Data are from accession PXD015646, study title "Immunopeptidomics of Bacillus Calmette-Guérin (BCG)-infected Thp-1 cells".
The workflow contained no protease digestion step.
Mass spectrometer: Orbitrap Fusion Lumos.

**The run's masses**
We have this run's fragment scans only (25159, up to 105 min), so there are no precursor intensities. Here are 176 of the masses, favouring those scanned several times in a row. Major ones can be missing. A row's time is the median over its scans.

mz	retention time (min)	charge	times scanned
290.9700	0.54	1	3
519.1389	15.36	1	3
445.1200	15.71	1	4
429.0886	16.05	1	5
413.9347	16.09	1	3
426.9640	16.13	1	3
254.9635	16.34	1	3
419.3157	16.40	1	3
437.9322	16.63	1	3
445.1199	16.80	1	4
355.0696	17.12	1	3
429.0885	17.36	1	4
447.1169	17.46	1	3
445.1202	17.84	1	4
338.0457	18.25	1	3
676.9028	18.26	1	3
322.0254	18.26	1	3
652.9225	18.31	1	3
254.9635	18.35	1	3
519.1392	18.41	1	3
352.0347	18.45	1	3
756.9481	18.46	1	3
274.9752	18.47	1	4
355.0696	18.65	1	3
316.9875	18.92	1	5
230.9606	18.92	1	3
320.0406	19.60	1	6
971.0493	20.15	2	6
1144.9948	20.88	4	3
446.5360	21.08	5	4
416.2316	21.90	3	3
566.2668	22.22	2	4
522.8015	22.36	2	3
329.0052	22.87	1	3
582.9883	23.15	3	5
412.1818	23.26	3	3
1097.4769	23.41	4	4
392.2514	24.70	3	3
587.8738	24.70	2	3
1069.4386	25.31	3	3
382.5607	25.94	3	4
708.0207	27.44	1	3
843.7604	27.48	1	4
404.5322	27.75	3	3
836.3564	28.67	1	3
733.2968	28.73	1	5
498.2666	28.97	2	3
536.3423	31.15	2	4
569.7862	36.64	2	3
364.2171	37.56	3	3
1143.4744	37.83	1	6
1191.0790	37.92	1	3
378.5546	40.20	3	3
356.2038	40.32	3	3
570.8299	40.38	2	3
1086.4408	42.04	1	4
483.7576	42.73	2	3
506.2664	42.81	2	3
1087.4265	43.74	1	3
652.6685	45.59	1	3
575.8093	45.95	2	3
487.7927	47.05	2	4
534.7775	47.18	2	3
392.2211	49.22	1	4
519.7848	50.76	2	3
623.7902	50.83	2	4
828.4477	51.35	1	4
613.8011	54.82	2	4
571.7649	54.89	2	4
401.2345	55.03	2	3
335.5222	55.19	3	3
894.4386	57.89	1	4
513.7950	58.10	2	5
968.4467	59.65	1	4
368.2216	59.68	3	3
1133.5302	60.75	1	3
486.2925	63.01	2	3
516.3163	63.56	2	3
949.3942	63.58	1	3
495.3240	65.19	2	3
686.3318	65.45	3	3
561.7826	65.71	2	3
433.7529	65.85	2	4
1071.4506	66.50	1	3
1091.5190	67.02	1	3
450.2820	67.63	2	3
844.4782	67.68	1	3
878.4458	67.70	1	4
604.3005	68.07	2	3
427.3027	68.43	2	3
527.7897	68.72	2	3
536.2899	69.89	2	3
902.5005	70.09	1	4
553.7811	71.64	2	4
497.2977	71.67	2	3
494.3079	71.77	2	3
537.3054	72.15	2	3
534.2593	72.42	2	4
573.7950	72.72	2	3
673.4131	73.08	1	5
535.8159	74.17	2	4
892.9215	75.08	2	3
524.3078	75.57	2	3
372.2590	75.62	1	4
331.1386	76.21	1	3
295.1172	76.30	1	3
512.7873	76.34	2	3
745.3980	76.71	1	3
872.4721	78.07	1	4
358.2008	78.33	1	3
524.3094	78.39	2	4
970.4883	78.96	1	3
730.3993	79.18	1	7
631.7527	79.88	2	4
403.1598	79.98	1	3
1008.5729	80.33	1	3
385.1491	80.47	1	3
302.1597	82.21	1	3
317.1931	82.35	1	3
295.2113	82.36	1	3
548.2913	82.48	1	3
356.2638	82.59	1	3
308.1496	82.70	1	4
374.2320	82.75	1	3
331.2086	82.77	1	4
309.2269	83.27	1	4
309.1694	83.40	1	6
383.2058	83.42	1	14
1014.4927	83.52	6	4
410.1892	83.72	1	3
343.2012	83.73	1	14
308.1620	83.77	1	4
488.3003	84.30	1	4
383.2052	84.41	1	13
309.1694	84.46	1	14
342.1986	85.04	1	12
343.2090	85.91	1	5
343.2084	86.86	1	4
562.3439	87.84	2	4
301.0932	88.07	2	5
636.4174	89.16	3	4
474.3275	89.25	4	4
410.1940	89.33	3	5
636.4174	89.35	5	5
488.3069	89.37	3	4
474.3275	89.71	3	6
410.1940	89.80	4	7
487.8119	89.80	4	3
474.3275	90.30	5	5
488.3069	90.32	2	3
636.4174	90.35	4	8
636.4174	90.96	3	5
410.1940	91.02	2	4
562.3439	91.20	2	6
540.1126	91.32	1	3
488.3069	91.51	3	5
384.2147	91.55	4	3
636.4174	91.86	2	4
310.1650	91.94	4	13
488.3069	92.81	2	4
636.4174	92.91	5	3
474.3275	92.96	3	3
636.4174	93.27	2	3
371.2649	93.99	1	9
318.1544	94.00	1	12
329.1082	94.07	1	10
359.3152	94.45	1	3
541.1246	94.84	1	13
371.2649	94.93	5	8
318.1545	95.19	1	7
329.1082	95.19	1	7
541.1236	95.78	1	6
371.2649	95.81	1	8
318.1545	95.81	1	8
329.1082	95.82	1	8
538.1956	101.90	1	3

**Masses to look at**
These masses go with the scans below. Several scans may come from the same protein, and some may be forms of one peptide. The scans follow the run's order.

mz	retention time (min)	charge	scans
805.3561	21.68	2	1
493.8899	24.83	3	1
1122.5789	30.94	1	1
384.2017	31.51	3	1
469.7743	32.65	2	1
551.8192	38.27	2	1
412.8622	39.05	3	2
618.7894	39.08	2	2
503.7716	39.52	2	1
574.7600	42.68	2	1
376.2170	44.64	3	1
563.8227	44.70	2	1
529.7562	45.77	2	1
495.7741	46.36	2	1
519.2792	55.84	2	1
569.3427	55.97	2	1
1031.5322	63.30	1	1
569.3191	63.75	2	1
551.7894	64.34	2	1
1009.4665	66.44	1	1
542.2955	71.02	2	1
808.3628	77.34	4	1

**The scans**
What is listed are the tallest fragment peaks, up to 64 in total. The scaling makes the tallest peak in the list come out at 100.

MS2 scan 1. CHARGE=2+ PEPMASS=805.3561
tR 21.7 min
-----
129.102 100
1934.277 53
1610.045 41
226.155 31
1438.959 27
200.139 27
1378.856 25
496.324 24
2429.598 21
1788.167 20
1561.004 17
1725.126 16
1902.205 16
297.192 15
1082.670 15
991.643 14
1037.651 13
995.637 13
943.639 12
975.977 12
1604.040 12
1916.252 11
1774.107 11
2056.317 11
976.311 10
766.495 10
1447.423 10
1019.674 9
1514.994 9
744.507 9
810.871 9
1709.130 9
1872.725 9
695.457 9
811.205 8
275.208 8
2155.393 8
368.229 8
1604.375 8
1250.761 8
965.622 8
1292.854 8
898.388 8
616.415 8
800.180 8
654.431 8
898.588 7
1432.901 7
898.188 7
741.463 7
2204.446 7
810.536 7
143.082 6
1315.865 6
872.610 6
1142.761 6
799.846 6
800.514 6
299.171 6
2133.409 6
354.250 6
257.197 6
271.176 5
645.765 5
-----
What each peak is: none
Match: none found

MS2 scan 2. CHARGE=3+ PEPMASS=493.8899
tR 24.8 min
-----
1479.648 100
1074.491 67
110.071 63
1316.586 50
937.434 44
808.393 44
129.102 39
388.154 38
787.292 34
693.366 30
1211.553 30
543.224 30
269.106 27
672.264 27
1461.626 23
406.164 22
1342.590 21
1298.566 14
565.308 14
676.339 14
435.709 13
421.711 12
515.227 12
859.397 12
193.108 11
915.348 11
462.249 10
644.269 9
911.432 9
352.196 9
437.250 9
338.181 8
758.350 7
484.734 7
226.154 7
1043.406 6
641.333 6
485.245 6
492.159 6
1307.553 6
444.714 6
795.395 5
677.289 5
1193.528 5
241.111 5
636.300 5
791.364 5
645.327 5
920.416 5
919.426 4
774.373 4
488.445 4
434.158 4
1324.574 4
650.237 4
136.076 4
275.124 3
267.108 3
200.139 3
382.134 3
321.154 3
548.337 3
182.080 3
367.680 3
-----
What each peak is: y1 +Y (182.080), y2 +R (338.181), y3 +V (437.250), y4 +Q (565.308), y5 +Q (693.366), y6 +D (808.393), y7 +E (937.434), y8 +H (1074.491), y9 +H (1211.553), y10 +M (1342.590), b2 +HM (269.106), b3 +H (406.164), b4 +H (543.224), b5 +E (672.264), b6 +D (787.292), b7 +Q (915.348), b8 +Q (1043.406), b10 +VR (1298.566), y2-NH3 (321.154), y5-NH3 (676.339), y6-NH3 (791.364), y7-H2O (919.426), y7-NH3 (920.416), y10-H2O (1324.574), b3-H2O (388.154), a2 (241.111), a4 (515.227), a5 (644.269), parent (1479.648), internal HE (267.108), internal HH (275.124), internal HED (382.134), imm H (110.071), imm Y (136.076)
Match: HMHHEDQQVRY
Confidence: near certain, 99%
Close rivals: none
Probable second peptide in the scan: KTAM[+15.9949]STPHV [z=2] - y3 (352.196), b6 (636.300), y7 (758.350), y8 (859.397)

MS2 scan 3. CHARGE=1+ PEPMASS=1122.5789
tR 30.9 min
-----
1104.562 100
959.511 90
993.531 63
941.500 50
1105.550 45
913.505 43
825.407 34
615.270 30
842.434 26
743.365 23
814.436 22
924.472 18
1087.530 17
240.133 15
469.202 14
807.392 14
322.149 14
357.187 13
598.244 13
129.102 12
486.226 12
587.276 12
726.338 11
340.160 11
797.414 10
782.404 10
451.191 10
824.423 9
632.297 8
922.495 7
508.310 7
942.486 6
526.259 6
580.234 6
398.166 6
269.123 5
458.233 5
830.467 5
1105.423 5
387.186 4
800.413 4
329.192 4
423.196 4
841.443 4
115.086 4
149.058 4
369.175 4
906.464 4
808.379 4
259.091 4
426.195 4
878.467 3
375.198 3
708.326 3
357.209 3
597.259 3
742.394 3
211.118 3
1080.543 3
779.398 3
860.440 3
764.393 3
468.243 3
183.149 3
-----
What each peak is: y4 (508.310), y7 +REE (922.495), y8 +A (993.531), b3 +EAR (357.187), b4 +E (486.226), b5 +E (615.270), b6 +K (743.365), b7 +V (842.434), b8 +V (941.500), b4-NH3 (469.202), b5-H2O (597.259), b5-NH3 (598.244), b6-NH3 (726.338), b7-H2O (824.423), b7-NH3 (825.407), b8-NH3 (924.472), a3 (329.192), a4 (458.233), a5 (587.276), a7 (814.436), a8 (913.505), parent-H2O (1104.562), parent-NH3 (1105.550), internal EE (259.091), internal EKV (357.209), internal EEK-H2O (369.175), internal EEK (387.186)
Match: EAREEKVVY
Confidence: near certain, 99%
Close rivals: none

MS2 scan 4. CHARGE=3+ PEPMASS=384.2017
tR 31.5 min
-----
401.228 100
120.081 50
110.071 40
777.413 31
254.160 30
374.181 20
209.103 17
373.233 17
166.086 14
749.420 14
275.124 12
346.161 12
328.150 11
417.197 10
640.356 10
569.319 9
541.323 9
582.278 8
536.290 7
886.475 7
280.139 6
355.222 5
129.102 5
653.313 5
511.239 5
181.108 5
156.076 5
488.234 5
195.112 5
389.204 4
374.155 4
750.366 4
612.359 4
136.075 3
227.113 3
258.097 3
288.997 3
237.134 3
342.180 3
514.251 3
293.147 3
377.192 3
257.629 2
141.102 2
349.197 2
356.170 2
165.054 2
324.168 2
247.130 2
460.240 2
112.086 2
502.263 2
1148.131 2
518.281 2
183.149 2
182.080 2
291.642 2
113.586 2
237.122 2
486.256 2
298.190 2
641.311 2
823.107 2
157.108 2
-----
What each peak is: y1 +F (166.086), y2 +A (237.122), y3 +H (374.181), y4 +H (511.239), y5 +A (582.278), y5 2+ (291.642), y6 +A (653.313), y7 +P (750.366), b2 +RP (254.160), b3 +F (401.228), b5 +PA (569.319), b6 +A (640.356), b7 +H (777.413), y3-H2O (356.170), b2-NH3 (237.134), a3 (373.233), a5 (541.323), a6 (612.359), a7 (749.420), internal AH-CO (181.108), internal AH (209.103), internal HH-CO (247.130), internal HH (275.124), internal AAH (280.139), internal PFP (342.180), internal AHH (346.161), internal PAAH (377.192), internal AAHH (417.197), internal PAAHH (514.251), imm H (110.071), imm R-NH3 (112.086), imm F (120.081)
Match: RPFPAAHHAF
Confidence: near certain, 99%
Close rivals: none

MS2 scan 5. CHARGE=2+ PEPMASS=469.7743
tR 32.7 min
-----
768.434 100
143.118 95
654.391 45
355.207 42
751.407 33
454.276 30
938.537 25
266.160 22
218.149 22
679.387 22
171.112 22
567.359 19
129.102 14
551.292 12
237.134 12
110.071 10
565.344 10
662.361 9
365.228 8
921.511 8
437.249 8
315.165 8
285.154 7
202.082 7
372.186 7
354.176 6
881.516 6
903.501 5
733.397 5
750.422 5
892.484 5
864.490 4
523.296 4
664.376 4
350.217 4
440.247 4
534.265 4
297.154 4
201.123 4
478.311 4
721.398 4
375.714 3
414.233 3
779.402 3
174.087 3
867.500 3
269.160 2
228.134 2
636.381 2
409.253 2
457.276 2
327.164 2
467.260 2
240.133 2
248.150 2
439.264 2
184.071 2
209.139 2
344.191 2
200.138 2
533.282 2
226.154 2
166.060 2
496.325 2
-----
What each peak is: y2 +KA (218.149), y3 +H (355.207), y4 +V (454.276), y5 +I (567.359), y6 +S (654.391), y7 +N (768.434), y8 +L (881.516), b2 +GL (171.112), b3 +N (285.154), b4 +S (372.186), b7 +IVH (721.398), y2-H2O (200.138), y2-NH3 (201.123), y4-NH3 (437.249), y6-H2O (636.381), y7-H2O (750.422), y7-NH3 (751.407), y7-H2O 2+ (375.714), y8-NH3 (864.490), b4-H2O (354.176), b5-H2O (467.260), a2 (143.118), a4 (344.191), parent (938.537), internal NS-CO (174.087), internal NS-H2O (184.071), internal NS (202.082), internal VH-CO (209.139), internal LN (228.134), internal VH (237.134), internal HK (266.160), internal LNS-H2O (297.154), internal LNS (315.165), internal IVH (350.217), internal VHK (365.228), internal NSIV (414.233), internal IVHK (478.311), imm H (110.071)
Match: GLNSIVHKA
Confidence: near certain, 99%
Close rivals: none

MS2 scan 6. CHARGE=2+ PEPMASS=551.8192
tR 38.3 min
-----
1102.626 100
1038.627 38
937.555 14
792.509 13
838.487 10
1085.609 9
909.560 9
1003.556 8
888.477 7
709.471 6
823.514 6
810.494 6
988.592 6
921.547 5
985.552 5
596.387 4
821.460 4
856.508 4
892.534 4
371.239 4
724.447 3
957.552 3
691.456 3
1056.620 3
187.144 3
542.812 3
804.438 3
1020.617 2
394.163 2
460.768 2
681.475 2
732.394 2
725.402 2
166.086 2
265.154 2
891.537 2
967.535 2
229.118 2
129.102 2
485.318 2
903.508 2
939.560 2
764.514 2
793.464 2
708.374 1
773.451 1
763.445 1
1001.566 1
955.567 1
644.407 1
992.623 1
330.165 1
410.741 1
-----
What each peak is: y3 +M[+15.9949]EV (394.163), y6 +PKL (732.394), b3 +RLT (371.239), b5 +PK (596.387), b6 +L (709.471), b7 +M[+15.9949] (856.508), b8 +E (985.552), y2-H2O (229.118), y3-CH4SO (330.165), b6-H2O (691.456), b7-CH4SO (792.509), b7-H2O (838.487), b8-CH4SO (921.547), b8-H2O (967.535), a6 (681.475), a8 (957.552), parent-H2O 2+ (542.812), parent (1102.626)
Match: RLTPKLM[+15.9949]EV
Confidence: very likely, 90%
Close rivals: none

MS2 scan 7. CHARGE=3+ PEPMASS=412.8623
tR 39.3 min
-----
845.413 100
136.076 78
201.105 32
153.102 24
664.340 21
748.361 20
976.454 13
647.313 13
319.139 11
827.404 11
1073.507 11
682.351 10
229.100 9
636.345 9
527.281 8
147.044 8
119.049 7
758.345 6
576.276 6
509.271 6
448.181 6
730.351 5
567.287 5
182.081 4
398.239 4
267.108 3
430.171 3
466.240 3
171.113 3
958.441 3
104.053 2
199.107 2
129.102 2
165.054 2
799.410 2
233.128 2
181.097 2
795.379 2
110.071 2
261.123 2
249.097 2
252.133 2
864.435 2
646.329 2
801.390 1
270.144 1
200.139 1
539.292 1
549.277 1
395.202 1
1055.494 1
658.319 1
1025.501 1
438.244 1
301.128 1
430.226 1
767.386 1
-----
What each peak is: y1 +Y (182.081), y2 +H (319.139), y3 +E (448.181), y4 +K (576.276), y5 +A (647.313), y6 +T (748.361), y7 +P (845.413), y8 +M (976.454), y9 +P (1073.507), b2 +YP (261.123), b7 2+ (395.202), b9 +EH (1055.494), y2-H2O (301.128), y3-H2O (430.171), y6-H2O (730.351), y7-H2O (827.404), y8-H2O (958.441), a2 (233.128), internal PT-CO (171.113), internal PT-H2O (181.097), internal PT (199.107), internal AK (200.139), internal PM-CO (201.105), internal PM (229.100), internal EH-H2O (249.097), internal PTA-H2O (252.133), internal EH (267.108), internal PTA (270.144), internal PTAK (398.239), internal TAKE (430.226), internal AKEH (466.240), internal PTAKE (527.281), internal PTAKEH (664.340), imm M (104.053), imm H (110.071), imm Y (136.076)
Match: YPMPTAKEHY
Confidence: near certain, 99%
Close rivals: none

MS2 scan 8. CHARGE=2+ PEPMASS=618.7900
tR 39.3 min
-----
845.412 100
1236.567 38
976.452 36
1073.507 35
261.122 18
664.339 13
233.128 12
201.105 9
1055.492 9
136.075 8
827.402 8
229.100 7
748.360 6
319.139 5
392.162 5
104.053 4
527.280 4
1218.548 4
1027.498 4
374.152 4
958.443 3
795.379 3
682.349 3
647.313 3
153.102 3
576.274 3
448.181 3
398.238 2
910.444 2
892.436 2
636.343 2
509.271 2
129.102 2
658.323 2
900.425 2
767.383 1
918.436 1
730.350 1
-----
The same neutral mass as scan 7, at another charge and at about the same time. The peaks in common include that scan's y2, y3, y4, y5, y6, y7, y8 and y9.
What each peak is: y2 +HY (319.139), y3 +E (448.181), y4 +K (576.274), y5 +A (647.313), y6 +T (748.360), y7 +P (845.412), y8 +M (976.452), y9 +P (1073.507), b2 +YP (261.122), b3 +M (392.162), b8 (918.436), b9 +H (1055.492), y6-H2O (730.350), y7-H2O (827.402), y8-H2O (958.443), b3-H2O (374.152), b8-H2O (900.425), a2 (233.128), a9 (1027.498), parent (1236.567), internal PM-CO (201.105), internal PM (229.100), internal PTAK (398.238), internal PTAKE (527.280), internal PTAKEH (664.339), imm M (104.053), imm Y (136.075)
Match: YPMPTAKEHY
Confidence: near certain, 99%
Close rivals: none

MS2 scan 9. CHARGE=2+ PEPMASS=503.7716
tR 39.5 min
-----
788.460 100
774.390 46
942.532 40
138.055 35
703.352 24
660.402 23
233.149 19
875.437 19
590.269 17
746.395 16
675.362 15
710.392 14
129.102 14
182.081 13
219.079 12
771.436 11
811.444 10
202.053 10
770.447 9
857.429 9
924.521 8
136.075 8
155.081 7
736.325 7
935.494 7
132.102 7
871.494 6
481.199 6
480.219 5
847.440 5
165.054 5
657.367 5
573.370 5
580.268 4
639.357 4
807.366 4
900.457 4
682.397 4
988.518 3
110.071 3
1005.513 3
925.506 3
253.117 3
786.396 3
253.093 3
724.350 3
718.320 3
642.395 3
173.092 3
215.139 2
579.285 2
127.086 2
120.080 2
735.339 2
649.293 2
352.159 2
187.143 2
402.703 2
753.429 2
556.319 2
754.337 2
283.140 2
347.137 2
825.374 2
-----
What each peak is: y1 +L (132.102), y2 +T (233.149), y5 +RLA (573.370), y6 +S (660.402), y7 +Q (788.460), y8 +M[+15.9949] (935.494), b2 +AM[+15.9949] (219.079), b3 +Q (347.137), b5 +SR (590.269), b6 +L (703.352), b7 +A (774.390), b8 +T (875.437), y2-H2O (215.139), y6-H2O (642.395), y7-H2O (770.447), y7-NH3 (771.436), y8-CH4SO (871.494), b2-CH4SO (155.081), b3-CH4SO (283.140), b6-CH4SO (639.357), b7-CH4SO (710.392), b8-CH4SO (811.444), b8-H2O (857.429), a6 (675.362), a7 (746.395), a8 (847.440), internal AT (173.092)
Match: AM[+15.9949]QSRLATL
Confidence: near certain, 99%
Close rivals: none

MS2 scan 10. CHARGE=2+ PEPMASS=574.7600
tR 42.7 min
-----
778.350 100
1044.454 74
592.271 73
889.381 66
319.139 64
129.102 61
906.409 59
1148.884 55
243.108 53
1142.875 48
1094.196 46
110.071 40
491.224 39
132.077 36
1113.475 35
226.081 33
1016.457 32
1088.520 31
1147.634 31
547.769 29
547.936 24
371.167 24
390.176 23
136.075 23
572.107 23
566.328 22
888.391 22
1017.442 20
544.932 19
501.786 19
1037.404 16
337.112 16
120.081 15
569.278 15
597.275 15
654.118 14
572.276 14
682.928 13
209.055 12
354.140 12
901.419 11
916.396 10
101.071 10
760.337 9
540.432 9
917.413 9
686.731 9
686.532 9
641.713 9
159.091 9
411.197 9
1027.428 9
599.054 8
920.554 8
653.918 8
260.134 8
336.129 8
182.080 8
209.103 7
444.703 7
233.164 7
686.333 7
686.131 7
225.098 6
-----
What each peak is: y1 +Y (182.080), y2 +H (319.139), y3 +A (390.176), y4 +T (491.224), y5 +T (592.271), y6 +W (778.350), y7 +Q (906.409), b2 +NQ (243.108), b3 +Q (371.167), y6-H2O (760.337), y7-H2O (888.391), y7-NH3 (889.381), y7-H2O 2+ (444.703), y8-H2O (1016.457), y8-NH3 (1017.442), b2-H2O (225.098), b2-NH3 (226.081), b3-NH3 (354.140), internal AH (209.103), internal TTAH (411.197), imm Q (101.071), imm H (110.071), imm Y (136.075), imm W (159.091)
Match: NQQWTTAHY
Confidence: near certain, 99%
Close rivals: none

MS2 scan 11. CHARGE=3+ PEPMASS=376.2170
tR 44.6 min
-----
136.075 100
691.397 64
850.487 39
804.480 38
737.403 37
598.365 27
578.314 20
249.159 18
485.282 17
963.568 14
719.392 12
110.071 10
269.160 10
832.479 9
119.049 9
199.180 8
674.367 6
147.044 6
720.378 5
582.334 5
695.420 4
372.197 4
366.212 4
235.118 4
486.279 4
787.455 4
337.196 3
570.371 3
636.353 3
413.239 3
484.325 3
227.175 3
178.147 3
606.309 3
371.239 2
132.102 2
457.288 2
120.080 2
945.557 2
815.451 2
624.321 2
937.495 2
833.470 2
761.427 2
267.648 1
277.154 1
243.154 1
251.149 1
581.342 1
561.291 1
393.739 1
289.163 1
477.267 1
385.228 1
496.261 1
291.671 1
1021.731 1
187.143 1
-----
What each peak is: y1 +L (132.102), y2 +H (269.160), y3 +P (366.212), y5 +RN (636.353), y6 +T (737.403), y7 +L (850.487), y8 +L (963.568), b2 +YL (277.154), b6 (761.427), y2-H2O (251.149), y6-H2O (719.392), y6-NH3 (720.378), y7-H2O (832.479), y8-H2O (945.557), a2 (249.159), internal LL-CO (199.180), internal LL (227.175), internal PH (235.118), internal LTR (371.239), internal TRN (372.197), internal LLTR (484.325), internal LTRN (485.282), imm H (110.071), imm Y (136.075)
Match: YLLTRNPHL
Confidence: near certain, 99%
Close rivals: none

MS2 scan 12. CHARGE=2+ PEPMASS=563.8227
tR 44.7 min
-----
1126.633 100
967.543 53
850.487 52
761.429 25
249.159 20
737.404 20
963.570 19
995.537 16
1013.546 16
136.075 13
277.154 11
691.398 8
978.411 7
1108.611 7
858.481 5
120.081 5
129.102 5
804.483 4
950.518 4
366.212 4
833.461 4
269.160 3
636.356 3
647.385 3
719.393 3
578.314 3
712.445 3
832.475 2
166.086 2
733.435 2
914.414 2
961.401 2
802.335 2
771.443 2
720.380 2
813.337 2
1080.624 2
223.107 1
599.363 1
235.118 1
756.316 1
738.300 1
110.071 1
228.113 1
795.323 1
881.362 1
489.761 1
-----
Same neutral mass as scan 11, at another charge and at about the same time. The peaks in common include scan 11's b2, b6, y2, y3, y5, y6, y7 and y8.
What each peak is: y2 +HL (269.160), y3 +P (366.212), y5 +RN (636.356), y6 +T (737.404), y7 +L (850.487), y8 +L (963.570), b2 +YL (277.154), b5 +LTR (647.385), b6 +N (761.429), b7 +P (858.481), b8 +H (995.537), y6-H2O (719.393), y6-NH3 (720.380), y7-H2O (832.475), y7-NH3 (833.461), b8-NH3 2+ (489.761), a2 (249.159), a6 (733.435), a8 (967.543), parent (1126.633), internal PH (235.118), imm H (110.071), imm Y (136.075)
Match: YLLTRNPHL
Confidence: near certain, 99%
Close rivals: none

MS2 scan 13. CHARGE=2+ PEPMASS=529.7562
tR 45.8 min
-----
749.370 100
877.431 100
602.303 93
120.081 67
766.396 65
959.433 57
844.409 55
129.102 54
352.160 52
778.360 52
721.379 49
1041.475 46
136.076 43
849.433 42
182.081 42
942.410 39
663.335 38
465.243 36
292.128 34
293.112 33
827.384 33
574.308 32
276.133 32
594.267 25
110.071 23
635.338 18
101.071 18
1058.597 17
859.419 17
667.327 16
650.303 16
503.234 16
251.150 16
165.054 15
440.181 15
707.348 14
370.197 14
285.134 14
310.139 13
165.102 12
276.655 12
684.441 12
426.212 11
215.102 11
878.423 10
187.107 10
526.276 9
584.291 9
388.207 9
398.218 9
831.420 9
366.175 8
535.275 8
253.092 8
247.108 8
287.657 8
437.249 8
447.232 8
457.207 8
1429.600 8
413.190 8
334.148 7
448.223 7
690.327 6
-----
What each peak is: y1 +Y (182.081), y2 +Q (310.139), y3 +F (457.207), y4 +H (594.267), y5 +I (707.348), y6 +H (844.409), y7 +D (959.433), b2 +VD (215.102), b3 +H (352.160), b4 +I (465.243), b5 +H (602.303), b6 +F (749.370), b7 +Q (877.431), y2-H2O (292.128), y2-NH3 (293.112), y3-NH3 (440.181), y5-NH3 (690.327), y6-NH3 (827.384), y7-NH3 (942.410), b3-H2O (334.148), b4-H2O (447.232), b5-H2O (584.291), b7-H2O (859.419), a2 (187.107), a4 (437.249), a5 (574.308), a6 (721.379), a7 (849.433), internal HI (251.150), internal DH (253.092), internal FQ (276.133), internal HF (285.134), internal DHI (366.175), internal HIH (388.207), internal IHF (398.218), internal HFQ (413.190), internal DHIH (503.234), internal IHFQ (526.276), internal HIHF (535.275), imm Q (101.071), imm H (110.071), imm F (120.081), imm Y (136.076)
Match: VDHIHFQY
Confidence: near certain, 99%
Close rivals: none

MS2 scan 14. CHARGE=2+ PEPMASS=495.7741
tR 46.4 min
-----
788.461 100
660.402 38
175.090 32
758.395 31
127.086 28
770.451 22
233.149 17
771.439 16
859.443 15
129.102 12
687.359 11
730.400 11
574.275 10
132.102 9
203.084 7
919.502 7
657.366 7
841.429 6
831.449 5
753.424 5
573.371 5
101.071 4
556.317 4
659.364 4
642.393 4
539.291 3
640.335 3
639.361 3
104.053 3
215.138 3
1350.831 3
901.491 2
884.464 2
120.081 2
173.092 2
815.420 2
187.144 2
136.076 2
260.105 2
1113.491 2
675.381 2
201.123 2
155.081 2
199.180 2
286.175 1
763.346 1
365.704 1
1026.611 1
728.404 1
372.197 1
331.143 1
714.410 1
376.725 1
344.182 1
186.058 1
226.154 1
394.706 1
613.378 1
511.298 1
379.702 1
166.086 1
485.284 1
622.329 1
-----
Relative to scan 9, the neutral mass is about 16.00 Da lighter. Recurring here: that scan's y1, y2, y5, y6 and y7. Shifted by that mass: scan 9's b2 to 203.084, b3 to 331.143, b5 to 574.275, b6 to 687.359, b7 to 758.395.
What each peak is: y1 +L (132.102), y2 +T (233.149), y5 +RLA (573.371), y6 +S (660.402), y7 +Q (788.461), y8 +M (919.502), b2 +AM (203.084), b3 +Q (331.143), b5 +SR (574.275), b6 +L (687.359), b6 2+ (344.182), b7 +A (758.395), b7 2+ (379.702), b8 +T (859.443), y2-H2O (215.138), y3-H2O (286.175), y6-H2O (642.393), y7-H2O (770.451), y7-NH3 (771.439), y8-H2O (901.491), b8-H2O (841.429), a2 (175.090), a6 (659.364), a7 (730.400), a8 (831.449), internal AT-H2O (155.081), internal AT (173.092), internal MQ (260.105), internal QSR (372.197), internal QSRL (485.284), imm Q (101.071), imm M (104.053)
Match: AMQSRLATL
Confidence: near certain, 99%
Close rivals: none

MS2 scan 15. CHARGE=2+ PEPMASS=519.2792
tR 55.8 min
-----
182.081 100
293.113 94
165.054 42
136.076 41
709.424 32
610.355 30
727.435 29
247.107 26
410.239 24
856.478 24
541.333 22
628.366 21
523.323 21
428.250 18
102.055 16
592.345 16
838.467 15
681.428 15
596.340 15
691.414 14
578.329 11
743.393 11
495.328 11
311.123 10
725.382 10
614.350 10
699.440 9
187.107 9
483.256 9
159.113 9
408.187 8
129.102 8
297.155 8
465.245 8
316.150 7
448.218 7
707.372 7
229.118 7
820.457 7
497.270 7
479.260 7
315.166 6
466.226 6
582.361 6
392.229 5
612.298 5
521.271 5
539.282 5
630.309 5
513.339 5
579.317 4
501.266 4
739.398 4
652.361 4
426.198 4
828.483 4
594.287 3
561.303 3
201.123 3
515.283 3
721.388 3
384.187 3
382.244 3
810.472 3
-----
What each peak is: y1 +Y (182.081), y2 +E (311.123), b3 +EGK (315.166), b4 +L (428.250), b5 +I (541.333), b6 +S (628.366), b7 +V (727.435), b8 +E (856.478), y2-H2O (293.113), b3-H2O (297.155), b4-H2O (410.239), b5-H2O (523.323), b6-H2O (610.355), b7-H2O (709.424), b8-H2O (838.467), a1 (102.055), a5 (513.339), a7 (699.440), a8 (828.483), internal SV-CO (159.113), internal SV (187.107), internal IS (201.123), internal VE (229.118), internal SVE (316.150), imm Y (136.076)
Match: EGKLISVEY
Confidence: near certain, 99%
Close rivals: none

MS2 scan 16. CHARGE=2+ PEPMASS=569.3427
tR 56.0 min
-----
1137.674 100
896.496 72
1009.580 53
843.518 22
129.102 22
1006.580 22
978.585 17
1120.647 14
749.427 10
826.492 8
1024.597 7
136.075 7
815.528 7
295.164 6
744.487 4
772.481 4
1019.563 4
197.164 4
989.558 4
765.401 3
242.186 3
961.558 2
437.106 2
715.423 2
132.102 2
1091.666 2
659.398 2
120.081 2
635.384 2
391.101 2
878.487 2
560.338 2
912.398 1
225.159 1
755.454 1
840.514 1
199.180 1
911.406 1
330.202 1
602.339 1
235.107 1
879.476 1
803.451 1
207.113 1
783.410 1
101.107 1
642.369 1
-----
What each peak is: y1 +L (132.102), y2 +Y (295.164), y5 +RIA (635.384), y6 +N (749.427), y7 +F (896.496), y8 +L (1009.580), b2 +KL (242.186), b5 +FNR (659.398), b5 2+ (330.202), b6 +I (772.481), b7 +A (843.518), b8 +Y (1006.580), y7-NH3 (879.476), b2-NH3 (225.159), b5-NH3 (642.369), b6-NH3 (755.454), b7-NH3 (826.492), b8-NH3 (989.558), a1 (101.107), a6 (744.487), a7 (815.528), a8 (978.585), parent-H2O 2+ (560.338), parent (1137.674), internal AY-CO (207.113), internal AY (235.107), imm F (120.081), imm Y (136.075)
Match: KLFNRIAYL
Confidence: near certain, 99%
Close rivals: none

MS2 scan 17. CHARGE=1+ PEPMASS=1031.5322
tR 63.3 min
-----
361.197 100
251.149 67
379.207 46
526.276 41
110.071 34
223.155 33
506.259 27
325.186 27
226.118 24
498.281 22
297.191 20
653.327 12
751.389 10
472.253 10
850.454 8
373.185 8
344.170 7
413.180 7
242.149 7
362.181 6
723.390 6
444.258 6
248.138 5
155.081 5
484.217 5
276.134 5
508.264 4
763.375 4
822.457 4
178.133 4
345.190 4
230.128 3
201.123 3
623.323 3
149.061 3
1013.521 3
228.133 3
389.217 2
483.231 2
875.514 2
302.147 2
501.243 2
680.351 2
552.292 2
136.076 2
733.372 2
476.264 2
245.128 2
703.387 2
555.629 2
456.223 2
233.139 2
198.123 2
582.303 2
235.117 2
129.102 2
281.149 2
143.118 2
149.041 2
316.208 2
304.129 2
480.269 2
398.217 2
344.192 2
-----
What each peak is: y2 +VY (281.149), y5 +PGA (506.259), y6 +F (653.327), b2 +HL (251.149), b3 +Q (379.207), b4 +F (526.276), b5 +P (623.323), b6 +G (680.351), b7 +A (751.389), b8 +V (850.454), b4-H2O (508.264), b7-H2O (733.372), a2 (223.155), a4 (498.281), a7 (723.390), a8 (822.457), parent-H2O (1013.521), internal PG (155.081), internal PGA (226.118), internal GAV (228.133), internal LQ (242.149), internal FP (245.128), internal QF-CO (248.138), internal QF (276.134), internal FPG (302.147), internal PGAV (325.186), internal QFP (373.185), internal LQF (389.217), imm H (110.071), imm Y (136.076)
Match: HLQFPGAVY
Confidence: near certain, 99%
Close rivals: none

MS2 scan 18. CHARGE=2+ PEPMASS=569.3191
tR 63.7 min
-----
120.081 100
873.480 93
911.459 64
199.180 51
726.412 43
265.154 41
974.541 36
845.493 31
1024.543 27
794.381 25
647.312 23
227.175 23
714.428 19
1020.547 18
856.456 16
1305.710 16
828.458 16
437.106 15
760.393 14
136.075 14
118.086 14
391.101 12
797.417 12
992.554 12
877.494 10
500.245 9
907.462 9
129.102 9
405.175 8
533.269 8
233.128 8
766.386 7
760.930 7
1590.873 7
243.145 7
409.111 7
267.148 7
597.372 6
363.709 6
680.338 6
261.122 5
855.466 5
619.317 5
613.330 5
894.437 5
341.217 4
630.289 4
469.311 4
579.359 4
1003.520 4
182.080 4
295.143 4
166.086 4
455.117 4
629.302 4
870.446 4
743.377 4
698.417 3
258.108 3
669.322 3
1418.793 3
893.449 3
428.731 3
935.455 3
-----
What each peak is: y1 +V (118.086), y2 +F (265.154), y5 +QEF (669.322), y6 +K (797.417), y7 +N (911.459), y8 +L (1024.543), b2 +IL (227.175), b3 +N (341.217), b4 +K (469.311), b5 +Q (597.372), b6 +E (726.412), b6 2+ (363.709), b7 +F (873.480), b8 +F (1020.547), y7-H2O (893.449), y7-NH3 (894.437), b5-H2O (579.359), b7-H2O (855.466), b7-NH3 (856.456), b7-NH3 2+ (428.731), b8-NH3 (1003.520), a2 (199.180), a6 (698.417), a8 (992.554), internal NK (243.145), internal QE (258.108), internal FF-CO (267.148), internal FF (295.143), internal QEF (405.175), internal NKQE (500.245), internal KQEF (533.269), imm F (120.081)
Match: ILNKQEFFV
Confidence: near certain, 99%
Close rivals: none

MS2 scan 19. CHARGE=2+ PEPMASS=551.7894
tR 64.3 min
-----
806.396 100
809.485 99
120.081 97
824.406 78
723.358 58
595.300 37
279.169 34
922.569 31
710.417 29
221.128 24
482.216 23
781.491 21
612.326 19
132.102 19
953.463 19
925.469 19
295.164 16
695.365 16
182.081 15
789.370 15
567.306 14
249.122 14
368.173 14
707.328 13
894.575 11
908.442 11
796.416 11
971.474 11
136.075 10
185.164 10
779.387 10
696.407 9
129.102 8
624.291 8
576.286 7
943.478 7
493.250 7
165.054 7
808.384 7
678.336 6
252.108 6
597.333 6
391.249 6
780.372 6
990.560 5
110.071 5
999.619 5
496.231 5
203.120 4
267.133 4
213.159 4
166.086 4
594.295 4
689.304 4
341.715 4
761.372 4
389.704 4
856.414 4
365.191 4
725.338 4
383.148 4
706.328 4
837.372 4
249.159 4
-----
What each peak is: y1 +L (132.102), y2 +F (279.169), b3 +VMH (368.173), b4 +N (482.216), b5 +L (595.300), b6 +Q (723.358), b7 +T (824.406), b8 +F (971.474), y8-H2O 2+ (493.250), b6-NH3 (706.328), b7-H2O (806.396), b8-H2O (953.463), a2 (203.120), a5 (567.306), a6 (695.365), a7 (796.416), a8 (943.478), internal TF-CO (221.128), internal TF (249.122), internal HN (252.108), internal HNL (365.191), internal MHN (383.148), internal MHNL (496.231), imm H (110.071), imm F (120.081)
Match: VMHNLQTFL
Confidence: near certain, 99%
Close rivals: none

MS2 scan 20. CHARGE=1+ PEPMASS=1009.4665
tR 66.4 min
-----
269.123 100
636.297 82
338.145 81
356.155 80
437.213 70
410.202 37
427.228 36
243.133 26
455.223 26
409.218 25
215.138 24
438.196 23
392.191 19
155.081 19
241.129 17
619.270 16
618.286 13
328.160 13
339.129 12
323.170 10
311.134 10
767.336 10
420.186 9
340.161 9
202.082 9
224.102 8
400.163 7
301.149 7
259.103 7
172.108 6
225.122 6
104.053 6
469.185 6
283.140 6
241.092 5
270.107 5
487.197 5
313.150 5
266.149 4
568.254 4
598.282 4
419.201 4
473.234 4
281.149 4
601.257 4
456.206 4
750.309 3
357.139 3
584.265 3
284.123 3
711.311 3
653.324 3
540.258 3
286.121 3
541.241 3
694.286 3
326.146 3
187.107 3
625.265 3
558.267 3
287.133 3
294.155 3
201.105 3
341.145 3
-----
What each peak is: y2 +VY (281.149), y6 (636.297), y7 +M (767.336), b2 +EL (243.133), y6-H2O (618.286), y6-NH3 (619.270), y7-NH3 (750.309), b6-NH3 (625.265), b7-H2O (711.311), a2 (215.138), internal GNS-H2O (241.092), internal GNS (259.103), internal PGN (269.123), internal NSV-H2O (283.140), internal MPG (286.121), internal NSV (301.149), internal PGNS (356.155), internal MPGN (400.163), internal PGNSV (455.223), imm M (104.053)
Match: ELMPGNSVY
Confidence: very likely, 90%
Close rivals: none

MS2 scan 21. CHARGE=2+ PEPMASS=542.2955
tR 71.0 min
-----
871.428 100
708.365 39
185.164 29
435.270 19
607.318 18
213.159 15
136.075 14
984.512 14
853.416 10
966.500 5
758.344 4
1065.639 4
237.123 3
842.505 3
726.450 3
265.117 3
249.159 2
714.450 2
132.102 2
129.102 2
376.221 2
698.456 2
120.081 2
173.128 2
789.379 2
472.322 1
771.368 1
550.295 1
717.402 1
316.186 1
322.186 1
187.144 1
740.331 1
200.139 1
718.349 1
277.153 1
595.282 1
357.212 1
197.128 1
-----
What each peak is: y1 +L (132.102), y3 +FR (435.270), y4 +D (550.295), y5 +G (607.318), y6 +T (708.365), y7 +Y (871.428), y8 +L (984.512), b2 +VL (213.159), b3 +Y (376.221), y7-H2O (853.416), y8-H2O (966.500), a2 (185.164), internal YT-CO (237.123), internal LY-CO (249.159), internal YT (265.117), internal LY (277.153), imm F (120.081), imm Y (136.075)
Match: VLYTGDFRL
Confidence: near certain, 99%
Close rivals: none

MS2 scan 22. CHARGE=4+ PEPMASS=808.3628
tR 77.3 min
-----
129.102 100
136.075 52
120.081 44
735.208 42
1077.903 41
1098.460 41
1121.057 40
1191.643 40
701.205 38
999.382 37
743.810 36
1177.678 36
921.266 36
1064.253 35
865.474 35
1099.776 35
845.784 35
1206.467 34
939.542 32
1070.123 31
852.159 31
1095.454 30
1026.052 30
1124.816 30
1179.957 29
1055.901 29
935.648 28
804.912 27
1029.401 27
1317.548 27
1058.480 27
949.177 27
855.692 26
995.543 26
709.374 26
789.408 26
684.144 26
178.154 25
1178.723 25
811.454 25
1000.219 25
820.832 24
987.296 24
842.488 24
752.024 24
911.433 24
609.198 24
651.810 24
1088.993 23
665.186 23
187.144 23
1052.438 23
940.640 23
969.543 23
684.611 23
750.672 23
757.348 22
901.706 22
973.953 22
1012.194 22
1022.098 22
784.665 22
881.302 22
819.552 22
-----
What each peak is: none
Match: not identified

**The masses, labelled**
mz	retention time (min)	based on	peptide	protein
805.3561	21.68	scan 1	unassigned	-
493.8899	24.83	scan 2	HMHHEDQQVRY	ATP6V1H
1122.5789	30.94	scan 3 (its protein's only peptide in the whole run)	EAREEKVVY	CCDC71L (rests on one peptide)
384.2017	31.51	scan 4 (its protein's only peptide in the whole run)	RPFPAAHHAF	SIX5 (rests on one peptide)
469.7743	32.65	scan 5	GLNSIVHKA	SAMD9L
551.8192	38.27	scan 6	RLTPKLM[+15.9949]EV	EIF3H
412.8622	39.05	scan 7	YPMPTAKEHY	ANKRD17
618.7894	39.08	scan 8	YPMPTAKEHY	ANKRD17
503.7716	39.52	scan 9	AM[+15.9949]QSRLATL	CHMP3
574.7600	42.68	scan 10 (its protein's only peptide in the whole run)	NQQWTTAHY	NUP43 (rests on one peptide)
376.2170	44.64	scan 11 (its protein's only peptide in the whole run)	YLLTRNPHL	ME1 (rests on one peptide)
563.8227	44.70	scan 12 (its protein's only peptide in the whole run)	YLLTRNPHL	ME1 (rests on one peptide)
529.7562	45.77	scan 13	VDHIHFQY	ALG8
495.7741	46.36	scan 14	AMQSRLATL	CHMP3
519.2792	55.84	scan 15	EGKLISVEY	SAMD9L
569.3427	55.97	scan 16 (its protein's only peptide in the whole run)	KLFNRIAYL	ZNF766 (rests on one peptide)
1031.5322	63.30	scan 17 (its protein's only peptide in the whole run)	HLQFPGAVY	CASP9 (rests on one peptide)
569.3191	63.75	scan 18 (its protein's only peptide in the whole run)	ILNKQEFFV	EPS15 (rests on one peptide)
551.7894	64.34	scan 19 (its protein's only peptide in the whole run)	VMHNLQTFL	PHLPP1 (rests on one peptide)
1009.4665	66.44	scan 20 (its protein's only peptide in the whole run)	ELMPGNSVY	SETD7 (rests on one peptide)
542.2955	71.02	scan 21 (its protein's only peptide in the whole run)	VLYTGDFRL	DCLRE1C (rests on one peptide)
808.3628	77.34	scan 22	unassigned	-

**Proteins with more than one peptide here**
- Scans 5 and 15: 2 peptides of Sterile alpha motif domain-containing protein 9-like (SAMD9L, Q8IVG5, Homo sapiens). These scans cover residues 1483-1491 and 1530-1538 of its 1584 residues.